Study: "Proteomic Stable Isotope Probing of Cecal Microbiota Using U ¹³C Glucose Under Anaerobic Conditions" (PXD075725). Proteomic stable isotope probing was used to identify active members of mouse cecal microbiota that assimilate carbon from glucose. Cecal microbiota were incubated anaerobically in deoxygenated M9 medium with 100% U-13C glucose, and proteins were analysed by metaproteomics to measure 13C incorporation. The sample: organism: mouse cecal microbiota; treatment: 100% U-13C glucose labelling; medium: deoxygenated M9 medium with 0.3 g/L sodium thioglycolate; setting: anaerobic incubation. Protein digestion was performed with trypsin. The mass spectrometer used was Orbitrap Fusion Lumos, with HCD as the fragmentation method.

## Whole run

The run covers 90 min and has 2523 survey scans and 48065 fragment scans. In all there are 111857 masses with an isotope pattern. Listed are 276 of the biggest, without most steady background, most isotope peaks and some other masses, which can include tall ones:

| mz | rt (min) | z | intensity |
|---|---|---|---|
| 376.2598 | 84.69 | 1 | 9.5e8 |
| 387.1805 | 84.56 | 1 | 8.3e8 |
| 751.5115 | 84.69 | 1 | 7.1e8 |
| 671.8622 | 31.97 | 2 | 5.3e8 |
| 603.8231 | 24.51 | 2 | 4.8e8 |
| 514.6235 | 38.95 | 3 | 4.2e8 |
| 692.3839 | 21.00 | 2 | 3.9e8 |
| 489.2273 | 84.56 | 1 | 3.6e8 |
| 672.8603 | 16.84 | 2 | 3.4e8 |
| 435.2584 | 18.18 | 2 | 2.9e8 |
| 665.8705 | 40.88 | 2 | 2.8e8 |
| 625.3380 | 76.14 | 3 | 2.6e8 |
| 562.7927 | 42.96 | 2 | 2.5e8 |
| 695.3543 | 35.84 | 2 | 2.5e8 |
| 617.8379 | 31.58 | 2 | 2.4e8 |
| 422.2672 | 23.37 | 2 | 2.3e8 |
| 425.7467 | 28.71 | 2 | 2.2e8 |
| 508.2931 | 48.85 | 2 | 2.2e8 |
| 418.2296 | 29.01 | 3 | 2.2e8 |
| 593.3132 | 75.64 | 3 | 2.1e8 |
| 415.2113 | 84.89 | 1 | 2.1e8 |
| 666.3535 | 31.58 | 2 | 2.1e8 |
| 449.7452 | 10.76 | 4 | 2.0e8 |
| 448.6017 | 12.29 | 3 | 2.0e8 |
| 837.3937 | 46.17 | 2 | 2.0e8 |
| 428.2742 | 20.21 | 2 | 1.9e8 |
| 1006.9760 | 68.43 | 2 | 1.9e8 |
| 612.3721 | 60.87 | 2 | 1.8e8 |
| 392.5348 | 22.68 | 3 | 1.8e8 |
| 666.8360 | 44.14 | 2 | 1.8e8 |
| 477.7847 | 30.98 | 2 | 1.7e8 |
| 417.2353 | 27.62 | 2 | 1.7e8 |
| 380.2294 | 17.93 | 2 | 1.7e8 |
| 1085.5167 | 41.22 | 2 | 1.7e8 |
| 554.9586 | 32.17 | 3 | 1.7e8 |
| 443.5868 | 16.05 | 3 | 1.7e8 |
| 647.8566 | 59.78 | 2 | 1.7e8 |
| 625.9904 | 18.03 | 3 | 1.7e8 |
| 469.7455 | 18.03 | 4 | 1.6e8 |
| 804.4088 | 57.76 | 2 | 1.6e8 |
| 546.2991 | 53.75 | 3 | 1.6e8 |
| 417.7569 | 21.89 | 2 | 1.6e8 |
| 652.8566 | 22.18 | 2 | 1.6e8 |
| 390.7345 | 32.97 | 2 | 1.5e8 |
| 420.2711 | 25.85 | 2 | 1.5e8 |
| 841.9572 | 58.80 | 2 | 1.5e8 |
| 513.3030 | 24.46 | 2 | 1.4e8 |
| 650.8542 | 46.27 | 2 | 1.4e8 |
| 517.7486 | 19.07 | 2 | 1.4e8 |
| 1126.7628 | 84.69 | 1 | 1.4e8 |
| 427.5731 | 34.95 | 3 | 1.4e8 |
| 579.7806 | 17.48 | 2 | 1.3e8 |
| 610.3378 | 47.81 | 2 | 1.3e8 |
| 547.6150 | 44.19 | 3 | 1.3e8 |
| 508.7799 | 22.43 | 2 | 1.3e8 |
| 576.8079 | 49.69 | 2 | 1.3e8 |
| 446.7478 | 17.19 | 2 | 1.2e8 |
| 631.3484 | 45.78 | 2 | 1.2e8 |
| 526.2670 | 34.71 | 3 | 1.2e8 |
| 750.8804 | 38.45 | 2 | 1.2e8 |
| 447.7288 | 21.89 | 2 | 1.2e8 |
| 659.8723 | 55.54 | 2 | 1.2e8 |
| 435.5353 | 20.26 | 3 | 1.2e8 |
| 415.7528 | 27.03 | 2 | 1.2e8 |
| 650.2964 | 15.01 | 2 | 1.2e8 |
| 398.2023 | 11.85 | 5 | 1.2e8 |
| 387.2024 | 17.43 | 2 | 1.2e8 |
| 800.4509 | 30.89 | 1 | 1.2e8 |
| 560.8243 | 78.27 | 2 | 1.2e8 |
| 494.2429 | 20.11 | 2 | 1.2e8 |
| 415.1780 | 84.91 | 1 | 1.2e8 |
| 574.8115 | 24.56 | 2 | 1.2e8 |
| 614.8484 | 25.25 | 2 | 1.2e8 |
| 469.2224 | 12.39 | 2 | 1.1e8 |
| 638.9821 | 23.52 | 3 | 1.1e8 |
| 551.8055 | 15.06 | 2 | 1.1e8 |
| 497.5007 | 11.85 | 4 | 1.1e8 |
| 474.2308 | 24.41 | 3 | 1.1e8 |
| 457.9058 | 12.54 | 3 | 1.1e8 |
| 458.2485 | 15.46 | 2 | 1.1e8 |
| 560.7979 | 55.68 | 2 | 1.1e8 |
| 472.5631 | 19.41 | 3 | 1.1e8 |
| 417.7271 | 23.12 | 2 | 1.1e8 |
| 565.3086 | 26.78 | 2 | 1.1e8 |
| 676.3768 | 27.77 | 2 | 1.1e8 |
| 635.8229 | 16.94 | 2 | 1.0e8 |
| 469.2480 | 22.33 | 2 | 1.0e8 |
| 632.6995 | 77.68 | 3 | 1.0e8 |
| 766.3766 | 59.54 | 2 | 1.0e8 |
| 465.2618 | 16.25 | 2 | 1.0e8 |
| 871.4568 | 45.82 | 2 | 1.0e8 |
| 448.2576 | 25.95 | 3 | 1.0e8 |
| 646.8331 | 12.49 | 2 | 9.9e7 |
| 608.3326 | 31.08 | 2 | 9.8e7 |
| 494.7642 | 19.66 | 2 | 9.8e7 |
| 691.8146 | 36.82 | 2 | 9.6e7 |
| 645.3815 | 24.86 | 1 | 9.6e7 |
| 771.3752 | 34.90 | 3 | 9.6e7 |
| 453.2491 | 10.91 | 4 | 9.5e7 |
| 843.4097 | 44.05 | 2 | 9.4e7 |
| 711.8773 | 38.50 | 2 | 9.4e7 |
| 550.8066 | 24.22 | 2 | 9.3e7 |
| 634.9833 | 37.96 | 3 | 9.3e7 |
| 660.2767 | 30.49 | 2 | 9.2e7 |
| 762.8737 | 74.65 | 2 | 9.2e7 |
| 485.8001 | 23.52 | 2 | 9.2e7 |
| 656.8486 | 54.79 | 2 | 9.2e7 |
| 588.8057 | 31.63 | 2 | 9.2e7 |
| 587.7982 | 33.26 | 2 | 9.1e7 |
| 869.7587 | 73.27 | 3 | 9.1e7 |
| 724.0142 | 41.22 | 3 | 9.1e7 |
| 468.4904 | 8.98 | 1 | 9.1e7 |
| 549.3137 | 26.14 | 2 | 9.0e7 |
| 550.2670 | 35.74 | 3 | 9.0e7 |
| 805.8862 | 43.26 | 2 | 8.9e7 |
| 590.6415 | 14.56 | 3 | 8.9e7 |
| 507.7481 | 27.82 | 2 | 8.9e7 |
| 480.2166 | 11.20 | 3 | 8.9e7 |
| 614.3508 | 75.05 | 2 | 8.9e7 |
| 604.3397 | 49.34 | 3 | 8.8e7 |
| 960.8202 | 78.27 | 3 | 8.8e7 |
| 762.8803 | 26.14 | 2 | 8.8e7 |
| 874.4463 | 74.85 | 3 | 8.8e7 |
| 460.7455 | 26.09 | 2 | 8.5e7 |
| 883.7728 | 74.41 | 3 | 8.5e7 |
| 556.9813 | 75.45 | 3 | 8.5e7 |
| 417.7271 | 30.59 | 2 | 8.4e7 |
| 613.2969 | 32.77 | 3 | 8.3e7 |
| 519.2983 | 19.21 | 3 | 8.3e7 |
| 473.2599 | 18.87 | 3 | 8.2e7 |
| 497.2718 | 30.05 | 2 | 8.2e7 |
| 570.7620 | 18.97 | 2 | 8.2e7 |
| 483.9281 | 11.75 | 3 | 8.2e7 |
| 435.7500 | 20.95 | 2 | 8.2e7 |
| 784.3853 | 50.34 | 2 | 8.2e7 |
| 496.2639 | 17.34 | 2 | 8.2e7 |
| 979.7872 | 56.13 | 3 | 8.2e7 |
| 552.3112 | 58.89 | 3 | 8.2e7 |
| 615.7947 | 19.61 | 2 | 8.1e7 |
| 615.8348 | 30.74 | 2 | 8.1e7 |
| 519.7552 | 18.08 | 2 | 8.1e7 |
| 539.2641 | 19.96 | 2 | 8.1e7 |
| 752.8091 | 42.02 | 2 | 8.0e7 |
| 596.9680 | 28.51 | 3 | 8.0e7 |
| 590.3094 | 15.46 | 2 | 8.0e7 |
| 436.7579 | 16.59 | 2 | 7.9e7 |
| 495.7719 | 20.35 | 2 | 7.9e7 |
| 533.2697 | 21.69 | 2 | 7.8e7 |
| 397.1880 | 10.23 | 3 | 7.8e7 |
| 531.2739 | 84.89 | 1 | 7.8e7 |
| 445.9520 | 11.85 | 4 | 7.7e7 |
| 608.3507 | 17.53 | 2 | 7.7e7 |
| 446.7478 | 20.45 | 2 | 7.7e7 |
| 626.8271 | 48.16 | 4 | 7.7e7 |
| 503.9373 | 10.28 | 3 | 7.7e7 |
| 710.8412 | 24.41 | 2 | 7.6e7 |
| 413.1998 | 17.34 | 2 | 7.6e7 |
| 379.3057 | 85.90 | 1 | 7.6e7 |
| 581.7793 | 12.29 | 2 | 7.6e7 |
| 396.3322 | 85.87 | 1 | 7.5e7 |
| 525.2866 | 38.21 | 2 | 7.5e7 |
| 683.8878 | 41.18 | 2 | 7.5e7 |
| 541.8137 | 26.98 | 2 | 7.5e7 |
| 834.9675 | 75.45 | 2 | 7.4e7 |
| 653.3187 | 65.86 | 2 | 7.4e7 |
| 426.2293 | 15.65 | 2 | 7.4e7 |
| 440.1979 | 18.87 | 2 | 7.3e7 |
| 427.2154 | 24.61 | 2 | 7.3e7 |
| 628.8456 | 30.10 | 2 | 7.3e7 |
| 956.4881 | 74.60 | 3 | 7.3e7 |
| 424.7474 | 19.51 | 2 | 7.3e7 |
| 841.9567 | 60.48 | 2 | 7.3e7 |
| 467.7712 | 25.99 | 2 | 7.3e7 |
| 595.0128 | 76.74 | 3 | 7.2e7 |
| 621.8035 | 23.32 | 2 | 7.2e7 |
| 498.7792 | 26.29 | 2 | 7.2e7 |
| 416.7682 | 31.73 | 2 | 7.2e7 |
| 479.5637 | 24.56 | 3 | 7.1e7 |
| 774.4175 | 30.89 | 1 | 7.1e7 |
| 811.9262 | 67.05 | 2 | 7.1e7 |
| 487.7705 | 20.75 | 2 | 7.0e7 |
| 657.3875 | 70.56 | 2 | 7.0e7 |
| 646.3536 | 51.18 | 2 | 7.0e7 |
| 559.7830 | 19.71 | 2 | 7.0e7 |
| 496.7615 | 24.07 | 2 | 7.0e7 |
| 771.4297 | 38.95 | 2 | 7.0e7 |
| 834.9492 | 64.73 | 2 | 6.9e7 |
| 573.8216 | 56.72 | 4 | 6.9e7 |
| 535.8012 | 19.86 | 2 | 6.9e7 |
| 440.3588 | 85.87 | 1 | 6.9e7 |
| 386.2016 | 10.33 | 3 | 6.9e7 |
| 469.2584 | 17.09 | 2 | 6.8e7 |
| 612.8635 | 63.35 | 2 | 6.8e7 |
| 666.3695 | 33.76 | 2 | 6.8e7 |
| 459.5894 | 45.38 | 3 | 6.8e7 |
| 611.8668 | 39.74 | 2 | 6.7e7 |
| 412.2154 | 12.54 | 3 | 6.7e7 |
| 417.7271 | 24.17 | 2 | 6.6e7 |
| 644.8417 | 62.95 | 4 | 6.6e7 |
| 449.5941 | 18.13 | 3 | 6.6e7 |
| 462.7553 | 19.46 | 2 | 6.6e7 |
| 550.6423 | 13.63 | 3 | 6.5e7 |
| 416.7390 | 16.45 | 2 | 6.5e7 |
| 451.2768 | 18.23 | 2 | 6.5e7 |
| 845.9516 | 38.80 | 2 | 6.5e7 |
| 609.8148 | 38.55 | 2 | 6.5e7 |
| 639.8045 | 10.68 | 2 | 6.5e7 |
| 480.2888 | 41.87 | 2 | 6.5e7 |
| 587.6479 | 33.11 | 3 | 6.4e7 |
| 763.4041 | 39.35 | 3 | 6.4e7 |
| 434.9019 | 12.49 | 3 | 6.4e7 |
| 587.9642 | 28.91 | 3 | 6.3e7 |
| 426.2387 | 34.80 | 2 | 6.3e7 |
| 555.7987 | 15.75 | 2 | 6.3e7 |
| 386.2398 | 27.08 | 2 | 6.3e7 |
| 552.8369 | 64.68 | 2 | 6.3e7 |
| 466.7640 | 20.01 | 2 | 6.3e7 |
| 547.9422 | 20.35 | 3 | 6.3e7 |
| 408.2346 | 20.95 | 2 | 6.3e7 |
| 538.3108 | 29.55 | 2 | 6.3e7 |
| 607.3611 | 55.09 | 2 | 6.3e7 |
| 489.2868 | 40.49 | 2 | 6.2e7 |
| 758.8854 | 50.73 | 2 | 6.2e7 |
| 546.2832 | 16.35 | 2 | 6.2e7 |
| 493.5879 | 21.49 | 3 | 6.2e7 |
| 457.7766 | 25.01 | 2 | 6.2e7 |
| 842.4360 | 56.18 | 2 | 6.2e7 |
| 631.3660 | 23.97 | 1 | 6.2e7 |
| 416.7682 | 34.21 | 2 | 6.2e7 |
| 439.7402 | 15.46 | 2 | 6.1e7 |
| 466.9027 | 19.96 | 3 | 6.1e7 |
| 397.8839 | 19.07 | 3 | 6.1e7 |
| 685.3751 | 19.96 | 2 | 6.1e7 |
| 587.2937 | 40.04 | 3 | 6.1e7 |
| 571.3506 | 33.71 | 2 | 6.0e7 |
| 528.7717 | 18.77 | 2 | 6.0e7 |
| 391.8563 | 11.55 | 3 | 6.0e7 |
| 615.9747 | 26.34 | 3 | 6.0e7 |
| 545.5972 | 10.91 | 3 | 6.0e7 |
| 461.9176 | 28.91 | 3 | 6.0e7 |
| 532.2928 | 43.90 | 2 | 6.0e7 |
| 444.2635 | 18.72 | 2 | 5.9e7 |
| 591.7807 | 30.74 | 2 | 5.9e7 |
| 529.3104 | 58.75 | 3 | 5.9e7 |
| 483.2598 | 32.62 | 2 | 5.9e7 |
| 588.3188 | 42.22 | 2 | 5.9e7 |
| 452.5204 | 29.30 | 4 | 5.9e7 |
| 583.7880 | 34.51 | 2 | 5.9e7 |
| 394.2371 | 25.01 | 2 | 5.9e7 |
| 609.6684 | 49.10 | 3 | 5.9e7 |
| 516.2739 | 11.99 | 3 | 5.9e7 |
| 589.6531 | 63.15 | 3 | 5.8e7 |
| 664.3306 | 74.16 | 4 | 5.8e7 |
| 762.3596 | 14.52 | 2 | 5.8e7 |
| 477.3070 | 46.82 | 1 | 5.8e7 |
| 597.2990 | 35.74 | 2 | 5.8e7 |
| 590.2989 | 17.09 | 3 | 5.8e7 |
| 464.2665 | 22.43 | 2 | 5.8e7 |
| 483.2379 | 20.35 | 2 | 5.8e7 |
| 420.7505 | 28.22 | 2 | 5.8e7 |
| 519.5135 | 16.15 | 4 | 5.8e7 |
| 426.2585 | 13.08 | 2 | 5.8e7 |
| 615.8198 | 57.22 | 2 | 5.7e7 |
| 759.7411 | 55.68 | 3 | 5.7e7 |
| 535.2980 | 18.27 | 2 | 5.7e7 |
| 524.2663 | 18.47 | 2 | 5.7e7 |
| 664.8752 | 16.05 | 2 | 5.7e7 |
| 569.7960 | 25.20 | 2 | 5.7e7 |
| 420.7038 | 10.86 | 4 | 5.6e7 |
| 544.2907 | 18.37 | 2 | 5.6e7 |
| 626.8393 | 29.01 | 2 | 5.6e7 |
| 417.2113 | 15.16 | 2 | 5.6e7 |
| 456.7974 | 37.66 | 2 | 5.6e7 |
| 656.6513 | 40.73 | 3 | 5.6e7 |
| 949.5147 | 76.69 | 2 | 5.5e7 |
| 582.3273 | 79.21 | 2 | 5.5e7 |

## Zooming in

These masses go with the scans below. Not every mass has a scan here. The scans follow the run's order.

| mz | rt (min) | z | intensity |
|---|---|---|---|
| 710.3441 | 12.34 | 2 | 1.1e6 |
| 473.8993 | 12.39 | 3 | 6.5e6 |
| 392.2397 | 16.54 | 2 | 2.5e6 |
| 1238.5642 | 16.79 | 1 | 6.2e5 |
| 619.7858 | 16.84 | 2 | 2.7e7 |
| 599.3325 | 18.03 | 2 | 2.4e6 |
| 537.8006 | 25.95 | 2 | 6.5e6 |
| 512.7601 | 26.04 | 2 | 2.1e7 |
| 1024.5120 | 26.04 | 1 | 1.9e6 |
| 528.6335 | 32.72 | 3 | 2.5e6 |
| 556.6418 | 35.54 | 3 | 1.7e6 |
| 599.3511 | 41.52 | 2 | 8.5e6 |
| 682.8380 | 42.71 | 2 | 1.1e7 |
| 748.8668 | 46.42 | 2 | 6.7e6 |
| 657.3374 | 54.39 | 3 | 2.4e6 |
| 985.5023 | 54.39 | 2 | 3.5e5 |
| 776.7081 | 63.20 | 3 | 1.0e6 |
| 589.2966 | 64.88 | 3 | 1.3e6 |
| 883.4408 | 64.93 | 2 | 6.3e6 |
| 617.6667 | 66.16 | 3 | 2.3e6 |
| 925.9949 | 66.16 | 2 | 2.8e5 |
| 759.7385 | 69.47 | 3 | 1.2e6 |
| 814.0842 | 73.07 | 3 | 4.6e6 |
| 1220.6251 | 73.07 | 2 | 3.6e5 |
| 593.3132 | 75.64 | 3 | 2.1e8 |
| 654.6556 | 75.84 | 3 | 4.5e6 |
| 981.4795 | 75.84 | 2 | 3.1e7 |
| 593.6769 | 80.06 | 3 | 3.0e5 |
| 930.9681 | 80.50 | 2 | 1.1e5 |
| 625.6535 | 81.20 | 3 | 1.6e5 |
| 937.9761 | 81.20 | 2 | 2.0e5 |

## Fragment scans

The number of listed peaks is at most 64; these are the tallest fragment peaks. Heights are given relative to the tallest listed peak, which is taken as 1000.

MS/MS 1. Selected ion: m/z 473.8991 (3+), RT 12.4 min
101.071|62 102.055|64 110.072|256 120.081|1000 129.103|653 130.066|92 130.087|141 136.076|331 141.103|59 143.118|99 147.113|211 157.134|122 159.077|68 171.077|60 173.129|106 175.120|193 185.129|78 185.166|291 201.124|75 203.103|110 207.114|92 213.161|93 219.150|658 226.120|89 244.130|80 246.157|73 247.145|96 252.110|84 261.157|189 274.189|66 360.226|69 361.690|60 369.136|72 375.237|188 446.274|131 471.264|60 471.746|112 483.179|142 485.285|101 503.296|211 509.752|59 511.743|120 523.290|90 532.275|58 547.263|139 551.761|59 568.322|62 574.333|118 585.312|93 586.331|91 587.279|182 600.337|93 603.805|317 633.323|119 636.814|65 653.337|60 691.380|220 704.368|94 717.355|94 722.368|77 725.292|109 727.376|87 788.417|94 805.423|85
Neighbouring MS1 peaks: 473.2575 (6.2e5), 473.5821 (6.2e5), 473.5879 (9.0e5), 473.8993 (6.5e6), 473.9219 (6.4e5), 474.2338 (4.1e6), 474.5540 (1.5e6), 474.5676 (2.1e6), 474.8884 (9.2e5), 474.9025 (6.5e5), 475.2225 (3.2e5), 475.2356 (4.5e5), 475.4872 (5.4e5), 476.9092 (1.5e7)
Sequence: FVAC[+57.0215]HNPAYVNK [high]
Fragment ions:
120.081,imm. F
219.150,a2
129.103,y1-18
136.076,imm. Y
110.072,imm. H
691.380,y6
147.113,y1
261.157,y2
587.279,y10^2
483.179,internal AC[+57.0215]HN
130.087,y1-17
471.746,y8^2
247.145,b2
523.290,y4
805.423,y7
252.110,internal HN
244.130,y2-17
369.136,internal AC[+57.0215]H
360.226,y3
636.814,y11^2
551.761,y9^2

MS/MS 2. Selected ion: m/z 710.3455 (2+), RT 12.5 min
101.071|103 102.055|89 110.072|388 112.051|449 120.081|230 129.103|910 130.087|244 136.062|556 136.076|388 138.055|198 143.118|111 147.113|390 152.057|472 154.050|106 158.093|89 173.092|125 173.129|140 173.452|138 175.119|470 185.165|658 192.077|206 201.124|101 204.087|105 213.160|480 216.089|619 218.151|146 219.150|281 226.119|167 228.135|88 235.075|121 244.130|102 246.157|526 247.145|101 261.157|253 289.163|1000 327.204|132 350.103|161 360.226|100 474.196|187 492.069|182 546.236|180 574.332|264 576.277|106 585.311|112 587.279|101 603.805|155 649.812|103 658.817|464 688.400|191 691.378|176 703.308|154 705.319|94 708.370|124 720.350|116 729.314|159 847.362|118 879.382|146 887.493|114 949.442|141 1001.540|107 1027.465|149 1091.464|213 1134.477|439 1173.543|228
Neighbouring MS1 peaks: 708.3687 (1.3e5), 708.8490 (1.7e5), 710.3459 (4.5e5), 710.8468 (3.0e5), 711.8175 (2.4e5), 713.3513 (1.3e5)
Same neutral mass as scan 1, in a different charge state and at about the same time. The peaks in common include that scan's b2, y1, y2, y3, y6 and y10^2.
Sequence: FVAC[+57.0215]HNPAYVNK [medium]
Fragment ions:
129.103,y1-18
147.113,y1
136.076,imm. Y
110.072,imm. H
219.150,a2
261.157,y2
130.087,y1-17
120.081,imm. F
1173.543,y10
691.378,y6
729.314,b6
244.130,y2-17
587.279,y10^2
247.145,b2
360.226,y3

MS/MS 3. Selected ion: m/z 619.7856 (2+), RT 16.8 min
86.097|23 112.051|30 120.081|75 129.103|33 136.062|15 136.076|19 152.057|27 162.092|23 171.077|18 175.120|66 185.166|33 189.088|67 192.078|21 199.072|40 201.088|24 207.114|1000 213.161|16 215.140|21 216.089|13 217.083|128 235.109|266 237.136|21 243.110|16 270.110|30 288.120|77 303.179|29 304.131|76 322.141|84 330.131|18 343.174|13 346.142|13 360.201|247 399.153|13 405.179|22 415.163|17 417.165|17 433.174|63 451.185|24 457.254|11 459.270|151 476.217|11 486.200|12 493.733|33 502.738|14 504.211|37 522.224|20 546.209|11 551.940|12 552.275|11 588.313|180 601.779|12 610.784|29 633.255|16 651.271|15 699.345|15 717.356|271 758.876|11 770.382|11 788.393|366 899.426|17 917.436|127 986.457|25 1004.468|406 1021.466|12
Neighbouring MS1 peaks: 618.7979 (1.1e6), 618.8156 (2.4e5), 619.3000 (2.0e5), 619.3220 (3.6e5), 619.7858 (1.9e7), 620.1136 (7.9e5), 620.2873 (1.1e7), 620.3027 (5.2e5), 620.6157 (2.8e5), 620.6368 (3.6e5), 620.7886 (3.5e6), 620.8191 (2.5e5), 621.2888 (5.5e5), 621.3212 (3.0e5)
Sequence: SFSEAEEVGQR [high]
Fragment ions:
207.114,a2
1004.468,y9
788.393,y7
717.356,y6
235.109,b2
360.201,y3
588.313,y5
459.270,y4
217.083,internal SE
917.436,y8
322.141,b3
288.120,internal SEA
304.131,b3-18
120.081,imm. F
189.088,internal SE-28
175.120,y1
433.174,b4-18
199.072,internal SE-18
504.211,b5-18
493.733,y9-18^2
270.110,internal SEA-18
610.784,prec-18^2
303.179,y2
986.457,y9-18
451.185,b4
201.088,internal EA
522.224,b5
330.131,internal EAE
899.426,y8-18
417.165,internal SEAE
633.255,b6-18
699.345,y6-18
651.271,b6
502.738,y9^2
343.174,y3-17
770.382,y7-18

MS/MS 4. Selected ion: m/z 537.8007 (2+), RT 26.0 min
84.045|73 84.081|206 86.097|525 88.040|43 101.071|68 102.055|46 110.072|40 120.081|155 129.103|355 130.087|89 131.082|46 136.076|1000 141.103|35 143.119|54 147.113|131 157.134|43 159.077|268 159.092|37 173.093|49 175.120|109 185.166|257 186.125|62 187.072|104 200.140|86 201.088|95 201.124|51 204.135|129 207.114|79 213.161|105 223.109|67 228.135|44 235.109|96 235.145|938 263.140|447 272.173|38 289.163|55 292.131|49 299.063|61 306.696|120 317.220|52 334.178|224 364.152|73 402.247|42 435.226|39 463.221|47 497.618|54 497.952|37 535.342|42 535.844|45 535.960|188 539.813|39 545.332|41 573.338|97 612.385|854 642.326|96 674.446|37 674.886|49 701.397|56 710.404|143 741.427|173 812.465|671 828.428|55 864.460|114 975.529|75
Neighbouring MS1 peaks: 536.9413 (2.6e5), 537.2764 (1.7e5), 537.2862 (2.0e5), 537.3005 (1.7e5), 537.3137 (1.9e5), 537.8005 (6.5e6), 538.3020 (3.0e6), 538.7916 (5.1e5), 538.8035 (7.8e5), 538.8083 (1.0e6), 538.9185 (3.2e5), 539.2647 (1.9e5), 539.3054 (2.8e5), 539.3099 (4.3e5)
Sequence: VYAEPLINR [high]
Fragment ions:
136.076,imm. Y
235.145,a2
612.385,y5
812.465,y7
86.097,imm. L/I
263.140,b2
334.178,b3
741.427,y6
306.696,y5^2
175.120,y1
235.109,internal YA
201.088,internal AE
200.140,internal IN-28
207.114,internal YA-28
975.529,y8
364.152,internal YAE
84.045,imm. E-18
289.163,y2
173.093,internal AE-28
463.221,b4
102.055,imm. E
228.135,internal IN
402.247,y3
435.226,a4

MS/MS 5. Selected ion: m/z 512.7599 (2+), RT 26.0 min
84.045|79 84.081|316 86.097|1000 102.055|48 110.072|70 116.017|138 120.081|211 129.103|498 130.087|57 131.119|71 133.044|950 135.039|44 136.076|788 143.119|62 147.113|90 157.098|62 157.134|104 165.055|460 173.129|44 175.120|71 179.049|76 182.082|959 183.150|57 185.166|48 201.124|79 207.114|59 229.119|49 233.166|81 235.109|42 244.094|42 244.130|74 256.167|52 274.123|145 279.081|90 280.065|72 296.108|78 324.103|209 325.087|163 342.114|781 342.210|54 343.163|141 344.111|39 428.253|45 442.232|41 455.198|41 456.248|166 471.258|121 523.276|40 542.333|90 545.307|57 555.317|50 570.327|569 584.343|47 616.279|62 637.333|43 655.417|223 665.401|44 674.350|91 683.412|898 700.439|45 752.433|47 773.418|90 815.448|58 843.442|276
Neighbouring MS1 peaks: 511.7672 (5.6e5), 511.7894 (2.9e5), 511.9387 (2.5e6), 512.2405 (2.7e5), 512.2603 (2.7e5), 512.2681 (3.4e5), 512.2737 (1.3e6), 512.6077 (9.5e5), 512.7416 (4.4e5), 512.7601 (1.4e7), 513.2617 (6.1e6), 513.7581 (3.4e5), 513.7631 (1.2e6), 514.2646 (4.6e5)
Sequence: KVGGEVLC[+57.0215]Y [high]
Fragment ions:
86.097,imm. L/I
182.082,y1
133.044,imm. C(cam)
683.412,b7
136.076,imm. Y
342.114,y2
570.327,b6
129.103,internal VG-28
84.081,imm. K-17
843.442,b8
655.417,a7
324.103,y2-18
274.123,internal LC[+57.0215]
343.163,internal VGGE
471.258,b5
542.333,a6
84.045,imm. E-18
201.124,internal EV-28
157.098,internal VG
815.448,a8
229.119,internal EV
102.055,imm. E
665.401,b7-18
244.094,internal GGE
455.198,y3

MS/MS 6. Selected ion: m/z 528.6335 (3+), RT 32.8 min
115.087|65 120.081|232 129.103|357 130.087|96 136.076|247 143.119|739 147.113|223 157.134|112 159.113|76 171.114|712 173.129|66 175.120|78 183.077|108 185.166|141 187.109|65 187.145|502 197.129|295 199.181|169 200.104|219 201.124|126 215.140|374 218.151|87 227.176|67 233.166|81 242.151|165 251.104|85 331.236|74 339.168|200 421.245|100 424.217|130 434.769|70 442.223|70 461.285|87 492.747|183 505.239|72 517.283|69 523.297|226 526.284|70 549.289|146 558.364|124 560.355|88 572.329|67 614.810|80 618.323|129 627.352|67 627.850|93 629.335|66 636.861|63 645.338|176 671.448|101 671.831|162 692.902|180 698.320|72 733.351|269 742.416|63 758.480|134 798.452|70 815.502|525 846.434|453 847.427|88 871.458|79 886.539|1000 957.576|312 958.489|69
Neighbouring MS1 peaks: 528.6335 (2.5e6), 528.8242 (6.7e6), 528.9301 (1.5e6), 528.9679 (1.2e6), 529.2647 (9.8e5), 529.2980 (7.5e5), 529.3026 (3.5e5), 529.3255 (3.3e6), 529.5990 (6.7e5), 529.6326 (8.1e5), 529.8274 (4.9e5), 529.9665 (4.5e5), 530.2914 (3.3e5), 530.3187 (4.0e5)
Sequence: AQLQQAEAALVSARK [fairly high]
Fragment ions:
129.103,y1-18
147.113,y1
200.104,b2
692.902,y13^2
424.217,b4-17
183.077,b2-17
130.087,y1-17
627.850,y12-17^2
560.355,y5
461.285,y4
627.352,y12-18^2
572.329,y11^2

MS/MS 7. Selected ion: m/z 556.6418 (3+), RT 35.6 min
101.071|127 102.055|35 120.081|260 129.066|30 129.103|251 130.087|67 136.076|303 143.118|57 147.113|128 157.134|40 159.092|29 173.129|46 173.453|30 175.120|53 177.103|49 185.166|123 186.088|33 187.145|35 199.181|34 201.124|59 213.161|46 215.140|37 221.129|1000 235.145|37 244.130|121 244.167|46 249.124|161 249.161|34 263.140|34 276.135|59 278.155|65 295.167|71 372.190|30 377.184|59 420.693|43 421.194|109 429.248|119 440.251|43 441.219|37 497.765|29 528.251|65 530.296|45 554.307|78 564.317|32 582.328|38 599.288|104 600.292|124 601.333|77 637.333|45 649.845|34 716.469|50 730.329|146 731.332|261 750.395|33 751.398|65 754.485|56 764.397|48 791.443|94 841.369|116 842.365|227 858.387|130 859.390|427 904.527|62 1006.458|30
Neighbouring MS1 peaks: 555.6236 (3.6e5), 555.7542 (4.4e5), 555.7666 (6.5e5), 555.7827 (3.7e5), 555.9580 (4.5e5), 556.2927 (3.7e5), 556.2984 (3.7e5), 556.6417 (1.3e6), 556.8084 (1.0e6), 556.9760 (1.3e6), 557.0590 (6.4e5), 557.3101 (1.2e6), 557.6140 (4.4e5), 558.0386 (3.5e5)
Sequence: IVLHNVDLYATPGQK [high]
Fragment ions:
136.076,imm. Y
129.103,y1-18
147.113,y1
101.071,imm. Q
185.166,a2
429.248,y4
791.443,b7
601.333,y6
130.087,y1-17
904.527,b8
764.397,y7
213.161,b2
530.296,y5

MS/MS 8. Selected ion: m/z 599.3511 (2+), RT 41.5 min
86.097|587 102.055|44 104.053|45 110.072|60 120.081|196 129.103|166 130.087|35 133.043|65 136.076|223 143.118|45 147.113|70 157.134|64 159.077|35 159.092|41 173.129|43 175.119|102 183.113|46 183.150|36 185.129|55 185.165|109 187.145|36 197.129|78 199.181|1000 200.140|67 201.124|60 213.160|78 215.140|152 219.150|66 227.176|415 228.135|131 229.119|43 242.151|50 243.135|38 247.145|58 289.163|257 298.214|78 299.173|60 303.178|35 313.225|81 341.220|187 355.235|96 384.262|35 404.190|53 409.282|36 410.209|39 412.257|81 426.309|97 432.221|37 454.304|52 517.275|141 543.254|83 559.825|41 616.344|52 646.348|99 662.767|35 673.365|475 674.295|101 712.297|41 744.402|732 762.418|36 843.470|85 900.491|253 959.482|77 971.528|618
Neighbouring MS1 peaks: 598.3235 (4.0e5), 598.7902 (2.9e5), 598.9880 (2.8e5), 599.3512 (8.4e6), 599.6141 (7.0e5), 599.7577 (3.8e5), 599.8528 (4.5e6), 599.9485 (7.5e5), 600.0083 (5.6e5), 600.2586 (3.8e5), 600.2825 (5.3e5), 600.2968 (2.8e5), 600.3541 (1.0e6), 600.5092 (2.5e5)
Sequence: LIAGVAGVIDNR [high]
Fragment ions:
199.181,a2
744.402,y7
971.528,y10
86.097,imm. L/I
673.365,y6
227.176,b2
289.163,y2
900.491,y9
341.220,internal IAGV
517.275,y4
228.135,internal AGV
185.165,internal VI-28
175.119,y1
426.309,a5
355.235,b4
843.470,y8
298.214,b3
213.160,internal VI
157.134,internal IA-28
299.173,internal AGVA
201.124,internal ID-28
185.129,internal IA
404.190,y3
616.344,y5
454.304,b5
242.151,internal IAG
229.119,internal ID

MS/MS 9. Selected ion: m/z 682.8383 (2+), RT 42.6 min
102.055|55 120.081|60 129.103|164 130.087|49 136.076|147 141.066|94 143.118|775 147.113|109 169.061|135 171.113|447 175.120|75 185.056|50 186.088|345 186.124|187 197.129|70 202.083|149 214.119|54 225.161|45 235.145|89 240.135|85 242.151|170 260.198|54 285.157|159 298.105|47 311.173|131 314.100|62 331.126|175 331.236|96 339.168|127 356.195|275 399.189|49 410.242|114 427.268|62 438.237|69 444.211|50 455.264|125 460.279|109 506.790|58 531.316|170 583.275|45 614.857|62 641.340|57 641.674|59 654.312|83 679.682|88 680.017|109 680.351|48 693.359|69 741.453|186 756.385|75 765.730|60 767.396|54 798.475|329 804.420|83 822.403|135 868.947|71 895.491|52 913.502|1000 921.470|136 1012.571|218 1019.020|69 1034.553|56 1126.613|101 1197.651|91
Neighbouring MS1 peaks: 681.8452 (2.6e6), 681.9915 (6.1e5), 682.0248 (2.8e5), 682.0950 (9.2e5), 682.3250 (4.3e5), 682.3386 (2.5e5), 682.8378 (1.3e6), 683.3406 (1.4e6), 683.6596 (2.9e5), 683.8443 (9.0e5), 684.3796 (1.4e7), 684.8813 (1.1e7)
Sequence: SNELVEFENGVK [fairly high]
Fragment ions:
331.126,b3
129.103,y1-18
202.083,b2
921.470,y8
822.403,y7
147.113,y1
654.312,b6-18
693.359,y6
314.100,b3-17
120.081,imm. F
1034.553,y9
102.055,imm. E
185.056,b2-17
444.211,b4
130.087,y1-17

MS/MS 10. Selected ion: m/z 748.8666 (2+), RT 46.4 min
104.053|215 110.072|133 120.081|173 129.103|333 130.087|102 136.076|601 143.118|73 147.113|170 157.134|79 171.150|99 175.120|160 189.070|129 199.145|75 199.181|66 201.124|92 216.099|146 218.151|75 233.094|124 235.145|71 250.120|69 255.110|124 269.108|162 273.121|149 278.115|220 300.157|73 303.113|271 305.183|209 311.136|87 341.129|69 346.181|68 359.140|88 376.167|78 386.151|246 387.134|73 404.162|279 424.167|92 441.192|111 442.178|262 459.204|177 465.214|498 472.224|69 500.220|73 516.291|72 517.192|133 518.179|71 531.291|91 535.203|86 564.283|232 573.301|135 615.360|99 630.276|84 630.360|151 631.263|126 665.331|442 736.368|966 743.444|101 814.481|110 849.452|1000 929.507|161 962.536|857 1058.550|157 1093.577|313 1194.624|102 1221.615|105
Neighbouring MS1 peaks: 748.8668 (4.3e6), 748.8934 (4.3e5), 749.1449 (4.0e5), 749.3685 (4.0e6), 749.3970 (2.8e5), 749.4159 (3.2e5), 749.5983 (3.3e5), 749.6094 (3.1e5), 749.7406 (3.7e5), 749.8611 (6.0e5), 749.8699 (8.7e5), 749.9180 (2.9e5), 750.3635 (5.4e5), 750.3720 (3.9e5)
Sequence: MGNTMLLATVC[+57.0215]SAK [high]
Fragment ions:
849.452,y8
736.368,y7
962.536,y9
465.214,y4
665.331,y6
129.103,y1-18
1093.577,y10
404.162,b4
303.113,b3
386.151,b4-18
564.283,y5
104.053,imm. M
305.183,y3
147.113,y1
273.121,internal GNT
216.099,internal NT
517.192,b5-18
189.070,b2
631.263,b6-17
233.094,internal TM
255.110,internal GNT-18
1194.624,y11
130.087,y1-17
201.124,y2-17
535.203,b5
630.276,b6-18
376.167,a4
218.151,y2
387.134,b4-17
518.179,b5-17
346.181,internal TML

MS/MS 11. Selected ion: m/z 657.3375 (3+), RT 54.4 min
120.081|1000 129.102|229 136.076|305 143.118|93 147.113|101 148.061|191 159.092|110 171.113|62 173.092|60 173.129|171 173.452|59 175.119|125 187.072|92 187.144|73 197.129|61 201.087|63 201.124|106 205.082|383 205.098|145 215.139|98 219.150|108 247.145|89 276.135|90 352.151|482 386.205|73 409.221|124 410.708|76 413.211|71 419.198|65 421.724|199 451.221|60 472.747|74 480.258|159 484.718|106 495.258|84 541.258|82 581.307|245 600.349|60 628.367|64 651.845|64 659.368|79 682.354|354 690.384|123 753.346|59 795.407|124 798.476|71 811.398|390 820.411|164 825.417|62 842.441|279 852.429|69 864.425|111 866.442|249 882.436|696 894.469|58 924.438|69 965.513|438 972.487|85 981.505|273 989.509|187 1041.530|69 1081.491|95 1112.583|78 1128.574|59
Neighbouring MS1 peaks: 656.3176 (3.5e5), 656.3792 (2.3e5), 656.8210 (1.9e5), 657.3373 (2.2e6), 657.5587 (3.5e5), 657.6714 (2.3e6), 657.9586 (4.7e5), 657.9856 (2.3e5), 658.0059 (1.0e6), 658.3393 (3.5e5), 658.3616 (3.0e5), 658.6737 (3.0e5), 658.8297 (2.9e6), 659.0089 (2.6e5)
Sequence: TEKNLANAFVAETTAYAR [high]
Fragment ions:
120.081,imm. F
882.436,y8
811.398,y7
682.354,y6
136.076,imm. Y
842.441,b8
981.505,y9
581.307,y5
421.724,b8^2
989.509,b9
480.258,y4
175.119,y1
409.221,y3
864.425,y8-18
219.150,internal FV-28
143.118,internal VA-28
247.145,internal FV
972.487,b9-17
495.258,b9^2
386.205,b7^2
413.211,b8-17^2
201.087,internal AE
171.113,internal VA
825.417,b8-17
173.092,internal TA
1128.574,y10

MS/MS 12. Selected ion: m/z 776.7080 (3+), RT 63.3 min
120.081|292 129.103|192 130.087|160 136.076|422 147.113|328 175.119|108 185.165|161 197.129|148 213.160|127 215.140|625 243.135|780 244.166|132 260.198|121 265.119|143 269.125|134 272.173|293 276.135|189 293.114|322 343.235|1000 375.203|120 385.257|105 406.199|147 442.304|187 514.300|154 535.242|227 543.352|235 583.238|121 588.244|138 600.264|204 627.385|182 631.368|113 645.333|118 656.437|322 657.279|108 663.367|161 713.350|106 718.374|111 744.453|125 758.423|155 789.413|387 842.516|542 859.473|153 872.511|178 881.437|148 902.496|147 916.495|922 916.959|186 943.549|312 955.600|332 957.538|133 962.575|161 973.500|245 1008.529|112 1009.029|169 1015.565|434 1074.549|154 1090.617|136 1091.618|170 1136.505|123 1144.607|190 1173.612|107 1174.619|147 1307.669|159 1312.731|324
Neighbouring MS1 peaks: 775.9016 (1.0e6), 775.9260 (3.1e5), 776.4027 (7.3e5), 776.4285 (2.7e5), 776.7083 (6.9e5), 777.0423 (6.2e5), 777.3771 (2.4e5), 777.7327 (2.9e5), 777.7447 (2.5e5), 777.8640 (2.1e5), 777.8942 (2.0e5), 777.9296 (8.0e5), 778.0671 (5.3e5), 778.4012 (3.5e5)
Sequence: FNDFRVEC[+57.0215]MNLIAESGGQIK [fairly high]
Fragment ions:
789.413,y8
147.113,y1
120.081,imm. F
129.103,y1-18
130.087,y1-17
902.496,y9
260.198,y2
718.374,y7
657.279,b10^2

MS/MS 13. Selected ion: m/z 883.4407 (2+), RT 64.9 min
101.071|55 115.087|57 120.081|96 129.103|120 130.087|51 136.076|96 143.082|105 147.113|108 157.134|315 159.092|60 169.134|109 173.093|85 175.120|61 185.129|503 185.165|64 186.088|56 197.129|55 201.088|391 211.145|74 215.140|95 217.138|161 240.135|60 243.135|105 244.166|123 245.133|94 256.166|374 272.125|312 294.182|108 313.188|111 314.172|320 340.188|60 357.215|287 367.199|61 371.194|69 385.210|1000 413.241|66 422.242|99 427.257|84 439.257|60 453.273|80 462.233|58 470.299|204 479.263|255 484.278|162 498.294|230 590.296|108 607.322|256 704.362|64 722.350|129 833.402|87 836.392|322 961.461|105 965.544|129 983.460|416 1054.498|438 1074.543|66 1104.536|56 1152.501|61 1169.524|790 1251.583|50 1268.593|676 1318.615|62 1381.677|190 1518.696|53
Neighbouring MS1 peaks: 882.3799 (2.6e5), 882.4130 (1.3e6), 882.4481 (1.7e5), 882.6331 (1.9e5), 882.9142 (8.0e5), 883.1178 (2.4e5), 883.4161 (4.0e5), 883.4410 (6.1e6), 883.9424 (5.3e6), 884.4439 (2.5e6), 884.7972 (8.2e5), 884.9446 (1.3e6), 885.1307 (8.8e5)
Sequence: LAAEIVDAFNDQGGAFK [high]
Fragment ions:
385.210,b4
1169.524,y11
1268.593,y12
185.129,b2
1054.498,y10
983.460,y9
201.088,internal AE
256.166,b3
836.392,y8
314.172,internal AEI
157.134,a2
272.125,internal AAE
357.215,a4
607.322,y6
479.263,y5
498.294,b5
470.299,a5
1381.677,y13
722.350,y7
129.103,y1-18
590.296,y6-17
294.182,y2
147.113,y1
143.082,internal AA
243.135,internal EI
422.242,y4
120.081,imm. F
215.140,internal EI-28
173.093,internal AE-28
413.241,internal AEIV
1152.501,y11-17
367.199,b4-18
462.233,y5-17
115.087,internal AA-28
186.088,internal QG
101.071,imm. Q
130.087,y1-17

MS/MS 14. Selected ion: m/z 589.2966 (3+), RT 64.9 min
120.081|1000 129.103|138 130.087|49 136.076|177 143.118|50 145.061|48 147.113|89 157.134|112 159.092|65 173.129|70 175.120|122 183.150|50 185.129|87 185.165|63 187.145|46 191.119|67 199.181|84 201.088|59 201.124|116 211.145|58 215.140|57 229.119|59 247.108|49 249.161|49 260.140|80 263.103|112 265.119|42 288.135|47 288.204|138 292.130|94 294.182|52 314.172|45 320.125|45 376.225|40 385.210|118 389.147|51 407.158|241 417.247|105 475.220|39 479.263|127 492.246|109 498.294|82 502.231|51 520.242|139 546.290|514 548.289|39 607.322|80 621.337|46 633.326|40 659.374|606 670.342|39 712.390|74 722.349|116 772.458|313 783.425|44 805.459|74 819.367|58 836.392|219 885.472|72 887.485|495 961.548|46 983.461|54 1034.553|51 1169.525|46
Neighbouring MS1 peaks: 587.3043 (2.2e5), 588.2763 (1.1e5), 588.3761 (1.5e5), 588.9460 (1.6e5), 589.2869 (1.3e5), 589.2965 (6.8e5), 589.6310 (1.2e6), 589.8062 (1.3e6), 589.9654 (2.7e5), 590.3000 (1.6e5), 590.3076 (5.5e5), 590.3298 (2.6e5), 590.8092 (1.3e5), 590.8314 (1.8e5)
Same neutral mass as scan 13, at another charge and at about the same time. Recurring here: scan 13's y1, y2, y5, y6, y7, y8, y9 and y11.
Sequence: LAAEIVDAFNDQGGAFK [high]
Fragment ions:
120.081,imm. F
836.392,y8
129.103,y1-18
479.263,y5
385.210,b4
722.349,y7
157.134,a2
147.113,y1
185.129,b2
498.294,b5
607.322,y6
712.390,b7
819.367,y8-17
983.461,y9
294.182,y2
130.087,y1-17
1169.525,y11
314.172,internal AEI
783.425,b8
Likely interfering peptide: SGFDLIEEIR, 2+, precursor 589.81. Ions: b2 145.061, y1 175.120, y2 288.204, b3 292.130, b4 407.158, y3 417.247, b5 520.242, y4 546.290, b6 633.326, y5 659.374, y6 772.458, y7 887.485, y8 1034.553

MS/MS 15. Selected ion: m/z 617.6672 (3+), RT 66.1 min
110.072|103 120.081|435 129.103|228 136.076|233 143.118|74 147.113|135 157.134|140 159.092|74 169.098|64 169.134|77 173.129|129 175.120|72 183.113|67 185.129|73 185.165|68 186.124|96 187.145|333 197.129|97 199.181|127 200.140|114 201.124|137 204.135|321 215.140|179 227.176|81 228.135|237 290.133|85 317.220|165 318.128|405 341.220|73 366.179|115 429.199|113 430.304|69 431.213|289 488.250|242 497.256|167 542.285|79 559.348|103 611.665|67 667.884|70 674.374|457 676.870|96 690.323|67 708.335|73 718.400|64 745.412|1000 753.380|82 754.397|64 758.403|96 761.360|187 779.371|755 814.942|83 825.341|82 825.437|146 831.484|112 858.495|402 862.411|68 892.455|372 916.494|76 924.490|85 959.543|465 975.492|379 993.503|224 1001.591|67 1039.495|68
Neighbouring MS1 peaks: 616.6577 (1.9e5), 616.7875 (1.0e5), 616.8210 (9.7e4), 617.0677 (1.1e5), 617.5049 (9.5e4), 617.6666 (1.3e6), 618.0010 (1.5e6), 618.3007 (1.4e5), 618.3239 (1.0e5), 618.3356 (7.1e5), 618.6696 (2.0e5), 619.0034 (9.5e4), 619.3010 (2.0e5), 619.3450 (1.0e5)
Sequence: LDHPSGTAITLADELIGK [high]
Fragment ions:
745.412,y7
779.371,b8
959.543,y9
674.374,y6
858.495,y8
975.492,b10-18
892.455,b9
187.145,internal IT-28
204.135,y2
488.250,b10-18^2
129.103,y1-18
993.503,b10
761.360,b8-18
215.140,internal IT
497.256,b10^2
317.220,y3
157.134,internal AI-28
201.124,a2
147.113,y1
199.181,internal LI-28
366.179,b3
429.199,internal LADE
110.072,imm. H
559.348,y5
197.129,internal IT-18
186.124,y2-18
227.176,internal LI
185.129,internal AI
708.335,b7
430.304,y4
611.665,prec-18^3
690.323,b7-18

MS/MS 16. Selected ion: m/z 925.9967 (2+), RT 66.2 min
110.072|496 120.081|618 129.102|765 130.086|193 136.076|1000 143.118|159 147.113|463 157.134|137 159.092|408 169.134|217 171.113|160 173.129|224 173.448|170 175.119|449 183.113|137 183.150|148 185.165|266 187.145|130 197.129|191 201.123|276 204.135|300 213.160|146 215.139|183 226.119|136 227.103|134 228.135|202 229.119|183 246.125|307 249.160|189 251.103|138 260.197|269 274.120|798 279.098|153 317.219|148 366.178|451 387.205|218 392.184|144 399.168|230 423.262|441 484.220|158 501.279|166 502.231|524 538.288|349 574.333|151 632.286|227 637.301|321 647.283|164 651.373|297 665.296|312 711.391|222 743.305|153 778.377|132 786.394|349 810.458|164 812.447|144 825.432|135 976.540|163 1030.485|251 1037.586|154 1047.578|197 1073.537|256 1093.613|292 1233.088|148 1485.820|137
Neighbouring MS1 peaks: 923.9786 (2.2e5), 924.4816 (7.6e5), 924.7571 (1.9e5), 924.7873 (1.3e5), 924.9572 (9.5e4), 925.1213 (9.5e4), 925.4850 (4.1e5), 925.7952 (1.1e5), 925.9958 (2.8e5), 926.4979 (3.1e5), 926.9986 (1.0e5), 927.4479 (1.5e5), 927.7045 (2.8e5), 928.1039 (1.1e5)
Same neutral mass as scan 15, in a different charge state and at about the same time. Recurring here: scan 15's b3, y1, y2 and y3.
Sequence: LDHPSGTAITLADELIGK [fairly high]
Fragment ions:
129.102,y1-18
110.072,imm. H
147.113,y1
366.178,b3
204.135,y2
651.373,y13^2
201.123,a2
130.086,y1-17
229.119,b2
317.219,y3
1485.820,y15

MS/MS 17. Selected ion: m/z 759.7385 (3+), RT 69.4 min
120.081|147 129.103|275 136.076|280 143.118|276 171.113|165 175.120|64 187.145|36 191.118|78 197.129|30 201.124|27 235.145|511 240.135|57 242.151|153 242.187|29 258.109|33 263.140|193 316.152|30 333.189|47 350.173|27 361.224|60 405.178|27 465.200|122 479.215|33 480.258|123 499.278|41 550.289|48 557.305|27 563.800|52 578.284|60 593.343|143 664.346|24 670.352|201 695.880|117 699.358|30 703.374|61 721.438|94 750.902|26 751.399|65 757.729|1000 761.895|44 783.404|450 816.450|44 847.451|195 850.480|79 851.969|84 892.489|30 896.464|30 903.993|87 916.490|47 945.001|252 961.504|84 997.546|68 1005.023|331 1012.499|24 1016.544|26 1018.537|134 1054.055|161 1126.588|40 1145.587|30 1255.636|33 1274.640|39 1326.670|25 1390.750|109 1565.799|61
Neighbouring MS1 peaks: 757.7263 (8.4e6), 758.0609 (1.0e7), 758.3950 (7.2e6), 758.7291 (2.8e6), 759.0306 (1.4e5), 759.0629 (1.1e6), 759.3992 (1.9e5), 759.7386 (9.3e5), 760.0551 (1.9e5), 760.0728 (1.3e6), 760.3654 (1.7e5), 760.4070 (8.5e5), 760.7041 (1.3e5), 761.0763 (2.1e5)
Sequence: AVAFGEALQPSWKEYAIQIR [fairly high]
Fragment ions:
136.076,imm. Y
143.118,a2
945.001,y16^2
171.113,b2
1054.055,y18^2
242.151,b3
120.081,imm. F
1018.537,y17^2
695.880,y11^2
1390.750,y11
851.969,y14^2
751.399,y12-17^2
175.120,y1
916.490,y15^2
816.450,y13^2
258.109,internal GEA
892.489,y7
405.178,internal AFGE
750.902,y12-18^2

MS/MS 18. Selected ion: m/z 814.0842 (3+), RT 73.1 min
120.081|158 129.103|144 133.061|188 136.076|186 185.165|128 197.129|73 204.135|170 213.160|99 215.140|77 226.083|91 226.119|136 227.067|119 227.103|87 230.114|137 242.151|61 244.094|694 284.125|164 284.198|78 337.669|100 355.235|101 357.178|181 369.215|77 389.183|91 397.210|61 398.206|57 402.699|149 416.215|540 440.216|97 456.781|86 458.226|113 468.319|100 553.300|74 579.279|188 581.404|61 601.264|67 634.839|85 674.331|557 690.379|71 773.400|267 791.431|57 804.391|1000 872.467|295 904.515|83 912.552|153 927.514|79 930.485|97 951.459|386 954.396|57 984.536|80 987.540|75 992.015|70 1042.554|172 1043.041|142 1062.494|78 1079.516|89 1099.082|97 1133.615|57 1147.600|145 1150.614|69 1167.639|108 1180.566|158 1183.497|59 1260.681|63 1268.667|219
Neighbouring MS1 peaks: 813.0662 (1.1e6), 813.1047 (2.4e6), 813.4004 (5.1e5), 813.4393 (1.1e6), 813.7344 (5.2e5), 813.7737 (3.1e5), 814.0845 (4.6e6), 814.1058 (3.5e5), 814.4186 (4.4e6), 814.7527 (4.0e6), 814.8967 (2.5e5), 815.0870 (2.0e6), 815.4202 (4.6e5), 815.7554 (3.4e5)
Sequence: DQLTLDKIGYLTQFPQYPDGK [high]
Fragment ions:
804.391,y7
244.094,b2
416.215,y4
951.459,y8
579.279,y5
136.076,imm. Y
357.178,b3
204.135,y2
120.081,imm. F
1180.566,y10
402.699,y7^2
1147.600,b10
129.103,y1-18
230.114,internal TQ
226.119,internal PQ
227.067,b2-17
458.226,b4
1099.082,y19^2
440.216,b4-18
226.083,b2-18
389.183,internal PQY
1079.516,y9
984.536,b9
927.514,b8
1062.494,y9-17
215.140,internal LT
553.300,b5-18
197.129,internal LT-18
992.015,y17^2
601.264,internal PQYPD
1260.681,b11
242.151,internal QL
398.206,y4-18

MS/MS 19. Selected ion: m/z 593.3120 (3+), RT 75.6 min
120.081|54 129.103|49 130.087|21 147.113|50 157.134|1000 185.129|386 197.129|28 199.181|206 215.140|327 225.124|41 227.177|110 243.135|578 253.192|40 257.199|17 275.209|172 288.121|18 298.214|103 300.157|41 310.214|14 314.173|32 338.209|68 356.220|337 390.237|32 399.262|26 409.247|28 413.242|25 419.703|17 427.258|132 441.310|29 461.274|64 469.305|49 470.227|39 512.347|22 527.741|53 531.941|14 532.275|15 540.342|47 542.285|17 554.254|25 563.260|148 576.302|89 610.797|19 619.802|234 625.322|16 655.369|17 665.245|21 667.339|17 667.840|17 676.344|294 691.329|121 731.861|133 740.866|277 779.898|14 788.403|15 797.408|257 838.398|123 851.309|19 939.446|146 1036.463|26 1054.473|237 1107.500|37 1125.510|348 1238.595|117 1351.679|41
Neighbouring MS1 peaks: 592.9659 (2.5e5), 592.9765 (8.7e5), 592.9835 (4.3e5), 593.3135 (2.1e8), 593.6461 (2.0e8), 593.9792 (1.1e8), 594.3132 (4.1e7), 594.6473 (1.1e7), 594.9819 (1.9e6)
Sequence: none found

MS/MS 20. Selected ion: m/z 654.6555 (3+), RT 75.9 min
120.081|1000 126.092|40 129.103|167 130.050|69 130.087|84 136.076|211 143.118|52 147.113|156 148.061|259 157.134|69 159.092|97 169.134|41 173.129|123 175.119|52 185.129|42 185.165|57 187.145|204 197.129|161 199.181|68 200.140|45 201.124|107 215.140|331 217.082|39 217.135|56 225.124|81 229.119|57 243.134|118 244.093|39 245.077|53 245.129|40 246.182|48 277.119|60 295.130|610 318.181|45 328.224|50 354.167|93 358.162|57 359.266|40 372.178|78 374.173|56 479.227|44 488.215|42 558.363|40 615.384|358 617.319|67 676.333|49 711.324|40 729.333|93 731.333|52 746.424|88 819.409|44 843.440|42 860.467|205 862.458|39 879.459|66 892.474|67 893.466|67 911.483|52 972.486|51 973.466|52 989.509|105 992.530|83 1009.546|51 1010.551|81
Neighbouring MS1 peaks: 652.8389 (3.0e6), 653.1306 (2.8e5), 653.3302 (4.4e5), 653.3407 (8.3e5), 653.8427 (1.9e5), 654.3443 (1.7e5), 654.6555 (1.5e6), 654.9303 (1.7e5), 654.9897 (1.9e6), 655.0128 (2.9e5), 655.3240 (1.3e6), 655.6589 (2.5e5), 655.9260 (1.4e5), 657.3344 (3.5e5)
Sequence: EIELEDPFENMGAQLVK [high]
Fragment ions:
120.081,imm. F
615.384,y6
215.140,a2
860.467,y8
129.103,y1-18
147.113,y1
243.134,b2
989.509,y9
729.333,b6
354.167,b3-18
746.424,y7
130.087,y1-17
225.124,b2-18
372.178,b3
617.319,y11^2
277.119,internal FE
358.162,internal LED
217.135,internal PF-28
374.173,internal PFE
245.077,internal ED
972.486,y9-17
246.182,y2
488.215,internal PFEN
843.440,y8-17
359.266,y3
711.324,b6-18
245.129,internal PF
558.363,y5
217.082,internal ED-28
244.093,internal EN

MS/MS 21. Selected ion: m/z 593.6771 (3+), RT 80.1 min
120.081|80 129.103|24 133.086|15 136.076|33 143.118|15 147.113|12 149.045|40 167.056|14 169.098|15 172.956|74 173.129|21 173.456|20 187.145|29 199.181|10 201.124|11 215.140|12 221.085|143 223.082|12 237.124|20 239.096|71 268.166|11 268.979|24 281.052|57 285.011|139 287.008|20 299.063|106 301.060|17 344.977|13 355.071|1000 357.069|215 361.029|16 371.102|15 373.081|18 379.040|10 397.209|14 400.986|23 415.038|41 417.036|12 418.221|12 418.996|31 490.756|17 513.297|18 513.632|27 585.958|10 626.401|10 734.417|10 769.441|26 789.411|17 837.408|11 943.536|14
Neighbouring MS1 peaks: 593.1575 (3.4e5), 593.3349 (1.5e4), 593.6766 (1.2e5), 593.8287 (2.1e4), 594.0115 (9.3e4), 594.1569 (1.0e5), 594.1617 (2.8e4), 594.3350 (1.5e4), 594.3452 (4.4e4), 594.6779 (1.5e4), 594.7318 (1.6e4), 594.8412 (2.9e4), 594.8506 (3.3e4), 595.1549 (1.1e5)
Sequence: AGIPAVEVVFTILHAGGK [low]
Fragment ions:
120.081,imm. F
769.441,y15^2
129.103,y1-18
513.297,y10-17^2
943.536,y9
147.113,y1

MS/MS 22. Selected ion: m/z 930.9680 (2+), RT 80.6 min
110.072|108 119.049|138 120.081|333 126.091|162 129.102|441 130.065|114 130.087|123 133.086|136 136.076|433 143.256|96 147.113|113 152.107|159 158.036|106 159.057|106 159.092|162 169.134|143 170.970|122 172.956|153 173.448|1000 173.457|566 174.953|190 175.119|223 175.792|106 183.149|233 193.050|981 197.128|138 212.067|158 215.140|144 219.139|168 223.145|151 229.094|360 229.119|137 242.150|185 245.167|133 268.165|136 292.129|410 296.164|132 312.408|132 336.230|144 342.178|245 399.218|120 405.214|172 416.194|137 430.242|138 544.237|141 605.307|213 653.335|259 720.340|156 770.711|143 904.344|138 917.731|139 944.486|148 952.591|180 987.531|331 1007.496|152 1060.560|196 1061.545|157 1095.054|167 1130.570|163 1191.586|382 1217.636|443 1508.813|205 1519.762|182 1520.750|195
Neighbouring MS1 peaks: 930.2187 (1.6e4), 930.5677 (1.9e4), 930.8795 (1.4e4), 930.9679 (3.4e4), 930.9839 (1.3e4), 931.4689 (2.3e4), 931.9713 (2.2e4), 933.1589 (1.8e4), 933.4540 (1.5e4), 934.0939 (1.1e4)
Sequence: NNLNTLMNLLDLMGER [fairly high]
Fragment ions:
1191.586,y10
229.094,b2
342.178,b3
175.119,y1
605.307,y5
1519.762,y13
212.067,b2-17
720.340,y6

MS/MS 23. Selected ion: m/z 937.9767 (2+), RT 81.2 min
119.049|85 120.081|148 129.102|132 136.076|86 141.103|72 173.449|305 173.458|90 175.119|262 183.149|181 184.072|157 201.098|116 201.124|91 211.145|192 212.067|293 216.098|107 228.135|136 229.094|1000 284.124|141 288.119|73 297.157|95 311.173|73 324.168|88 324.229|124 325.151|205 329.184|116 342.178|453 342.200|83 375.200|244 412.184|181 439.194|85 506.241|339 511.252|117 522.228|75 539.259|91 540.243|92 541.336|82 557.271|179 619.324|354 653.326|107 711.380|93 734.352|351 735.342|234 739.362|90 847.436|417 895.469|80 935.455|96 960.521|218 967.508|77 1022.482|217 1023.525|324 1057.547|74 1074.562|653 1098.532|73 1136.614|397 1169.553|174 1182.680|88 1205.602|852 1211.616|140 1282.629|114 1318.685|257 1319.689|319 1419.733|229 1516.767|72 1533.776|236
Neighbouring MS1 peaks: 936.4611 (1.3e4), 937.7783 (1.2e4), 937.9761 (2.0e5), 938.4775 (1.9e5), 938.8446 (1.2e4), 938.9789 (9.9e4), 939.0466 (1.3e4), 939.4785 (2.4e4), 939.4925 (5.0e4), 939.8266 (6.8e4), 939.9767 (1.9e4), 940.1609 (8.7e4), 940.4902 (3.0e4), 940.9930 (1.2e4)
Relative to scan 22, this peptide measures about 14.02 Da heavier. The peaks in common include that scan's b2, b3 and y1. Shifted by that mass: that scan's y5 to 619.324, y6 to 734.352, y10 to 1205.602, y13 to 1533.776.
Sequence: NNLNTLMNLLDLMGE[+14.0157]R [fairly high]
Fragment ions:
229.094,b2
1205.602,y10
1074.562,y9
342.178,b3
847.436,y7
619.324,y5
734.352,y6
506.241,y4
1319.689,y11+i
212.067,b2-17
175.119,y1
1318.685,y11
375.200,y3
1533.776,y13
1419.733,y12
960.521,y8
325.151,b3-17
557.271,b5
228.135,internal NL
201.098,a2
329.184,internal LNT
653.326,b6-17
216.098,internal NT
540.243,b5-17
539.259,b5-18
324.168,b3-18
439.194,b4-17
311.173,internal LNT-18

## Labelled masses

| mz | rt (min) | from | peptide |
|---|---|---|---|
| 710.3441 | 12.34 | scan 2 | FVAC[+57.0215]HNPAYVNK (uncertain) |
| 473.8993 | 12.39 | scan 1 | FVAC[+57.0215]HNPAYVNK |
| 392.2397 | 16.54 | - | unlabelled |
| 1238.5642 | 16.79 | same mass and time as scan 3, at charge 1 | SFSEAEEVGQR |
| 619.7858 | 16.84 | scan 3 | SFSEAEEVGQR |
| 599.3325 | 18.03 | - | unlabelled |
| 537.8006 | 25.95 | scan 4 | VYAEPLINR |
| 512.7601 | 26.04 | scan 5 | KVGGEVLC[+57.0215]Y |
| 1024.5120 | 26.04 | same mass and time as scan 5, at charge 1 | KVGGEVLC[+57.0215]Y |
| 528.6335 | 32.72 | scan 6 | AQLQQAEAALVSARK |
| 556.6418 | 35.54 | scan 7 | IVLHNVDLYATPGQK |
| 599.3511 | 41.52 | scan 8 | LIAGVAGVIDNR |
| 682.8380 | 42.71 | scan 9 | SNELVEFENGVK |
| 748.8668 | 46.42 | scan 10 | MGNTMLLATVC[+57.0215]SAK |
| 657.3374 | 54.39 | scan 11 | TEKNLANAFVAETTAYAR |
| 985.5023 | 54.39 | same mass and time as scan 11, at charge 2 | TEKNLANAFVAETTAYAR |
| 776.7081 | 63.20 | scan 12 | FNDFRVEC[+57.0215]MNLIAESGGQIK |
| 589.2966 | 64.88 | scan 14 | LAAEIVDAFNDQGGAFK |
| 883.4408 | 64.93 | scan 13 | LAAEIVDAFNDQGGAFK |
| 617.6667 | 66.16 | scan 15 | LDHPSGTAITLADELIGK |
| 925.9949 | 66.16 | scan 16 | LDHPSGTAITLADELIGK |
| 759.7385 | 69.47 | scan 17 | AVAFGEALQPSWKEYAIQIR |
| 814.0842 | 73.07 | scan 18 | DQLTLDKIGYLTQFPQYPDGK |
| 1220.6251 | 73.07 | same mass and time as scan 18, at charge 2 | DQLTLDKIGYLTQFPQYPDGK |
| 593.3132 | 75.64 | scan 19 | unlabelled |
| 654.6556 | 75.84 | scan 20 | EIELEDPFENMGAQLVK |
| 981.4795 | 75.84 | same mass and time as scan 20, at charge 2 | EIELEDPFENMGAQLVK |
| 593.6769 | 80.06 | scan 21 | AGIPAVEVVFTILHAGGK (uncertain) |
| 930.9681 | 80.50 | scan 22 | NNLNTLMNLLDLMGER |
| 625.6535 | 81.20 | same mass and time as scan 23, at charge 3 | NNLNTLMNLLDLMGE[+14.0157]R |
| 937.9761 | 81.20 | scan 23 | NNLNTLMNLLDLMGE[+14.0157]R |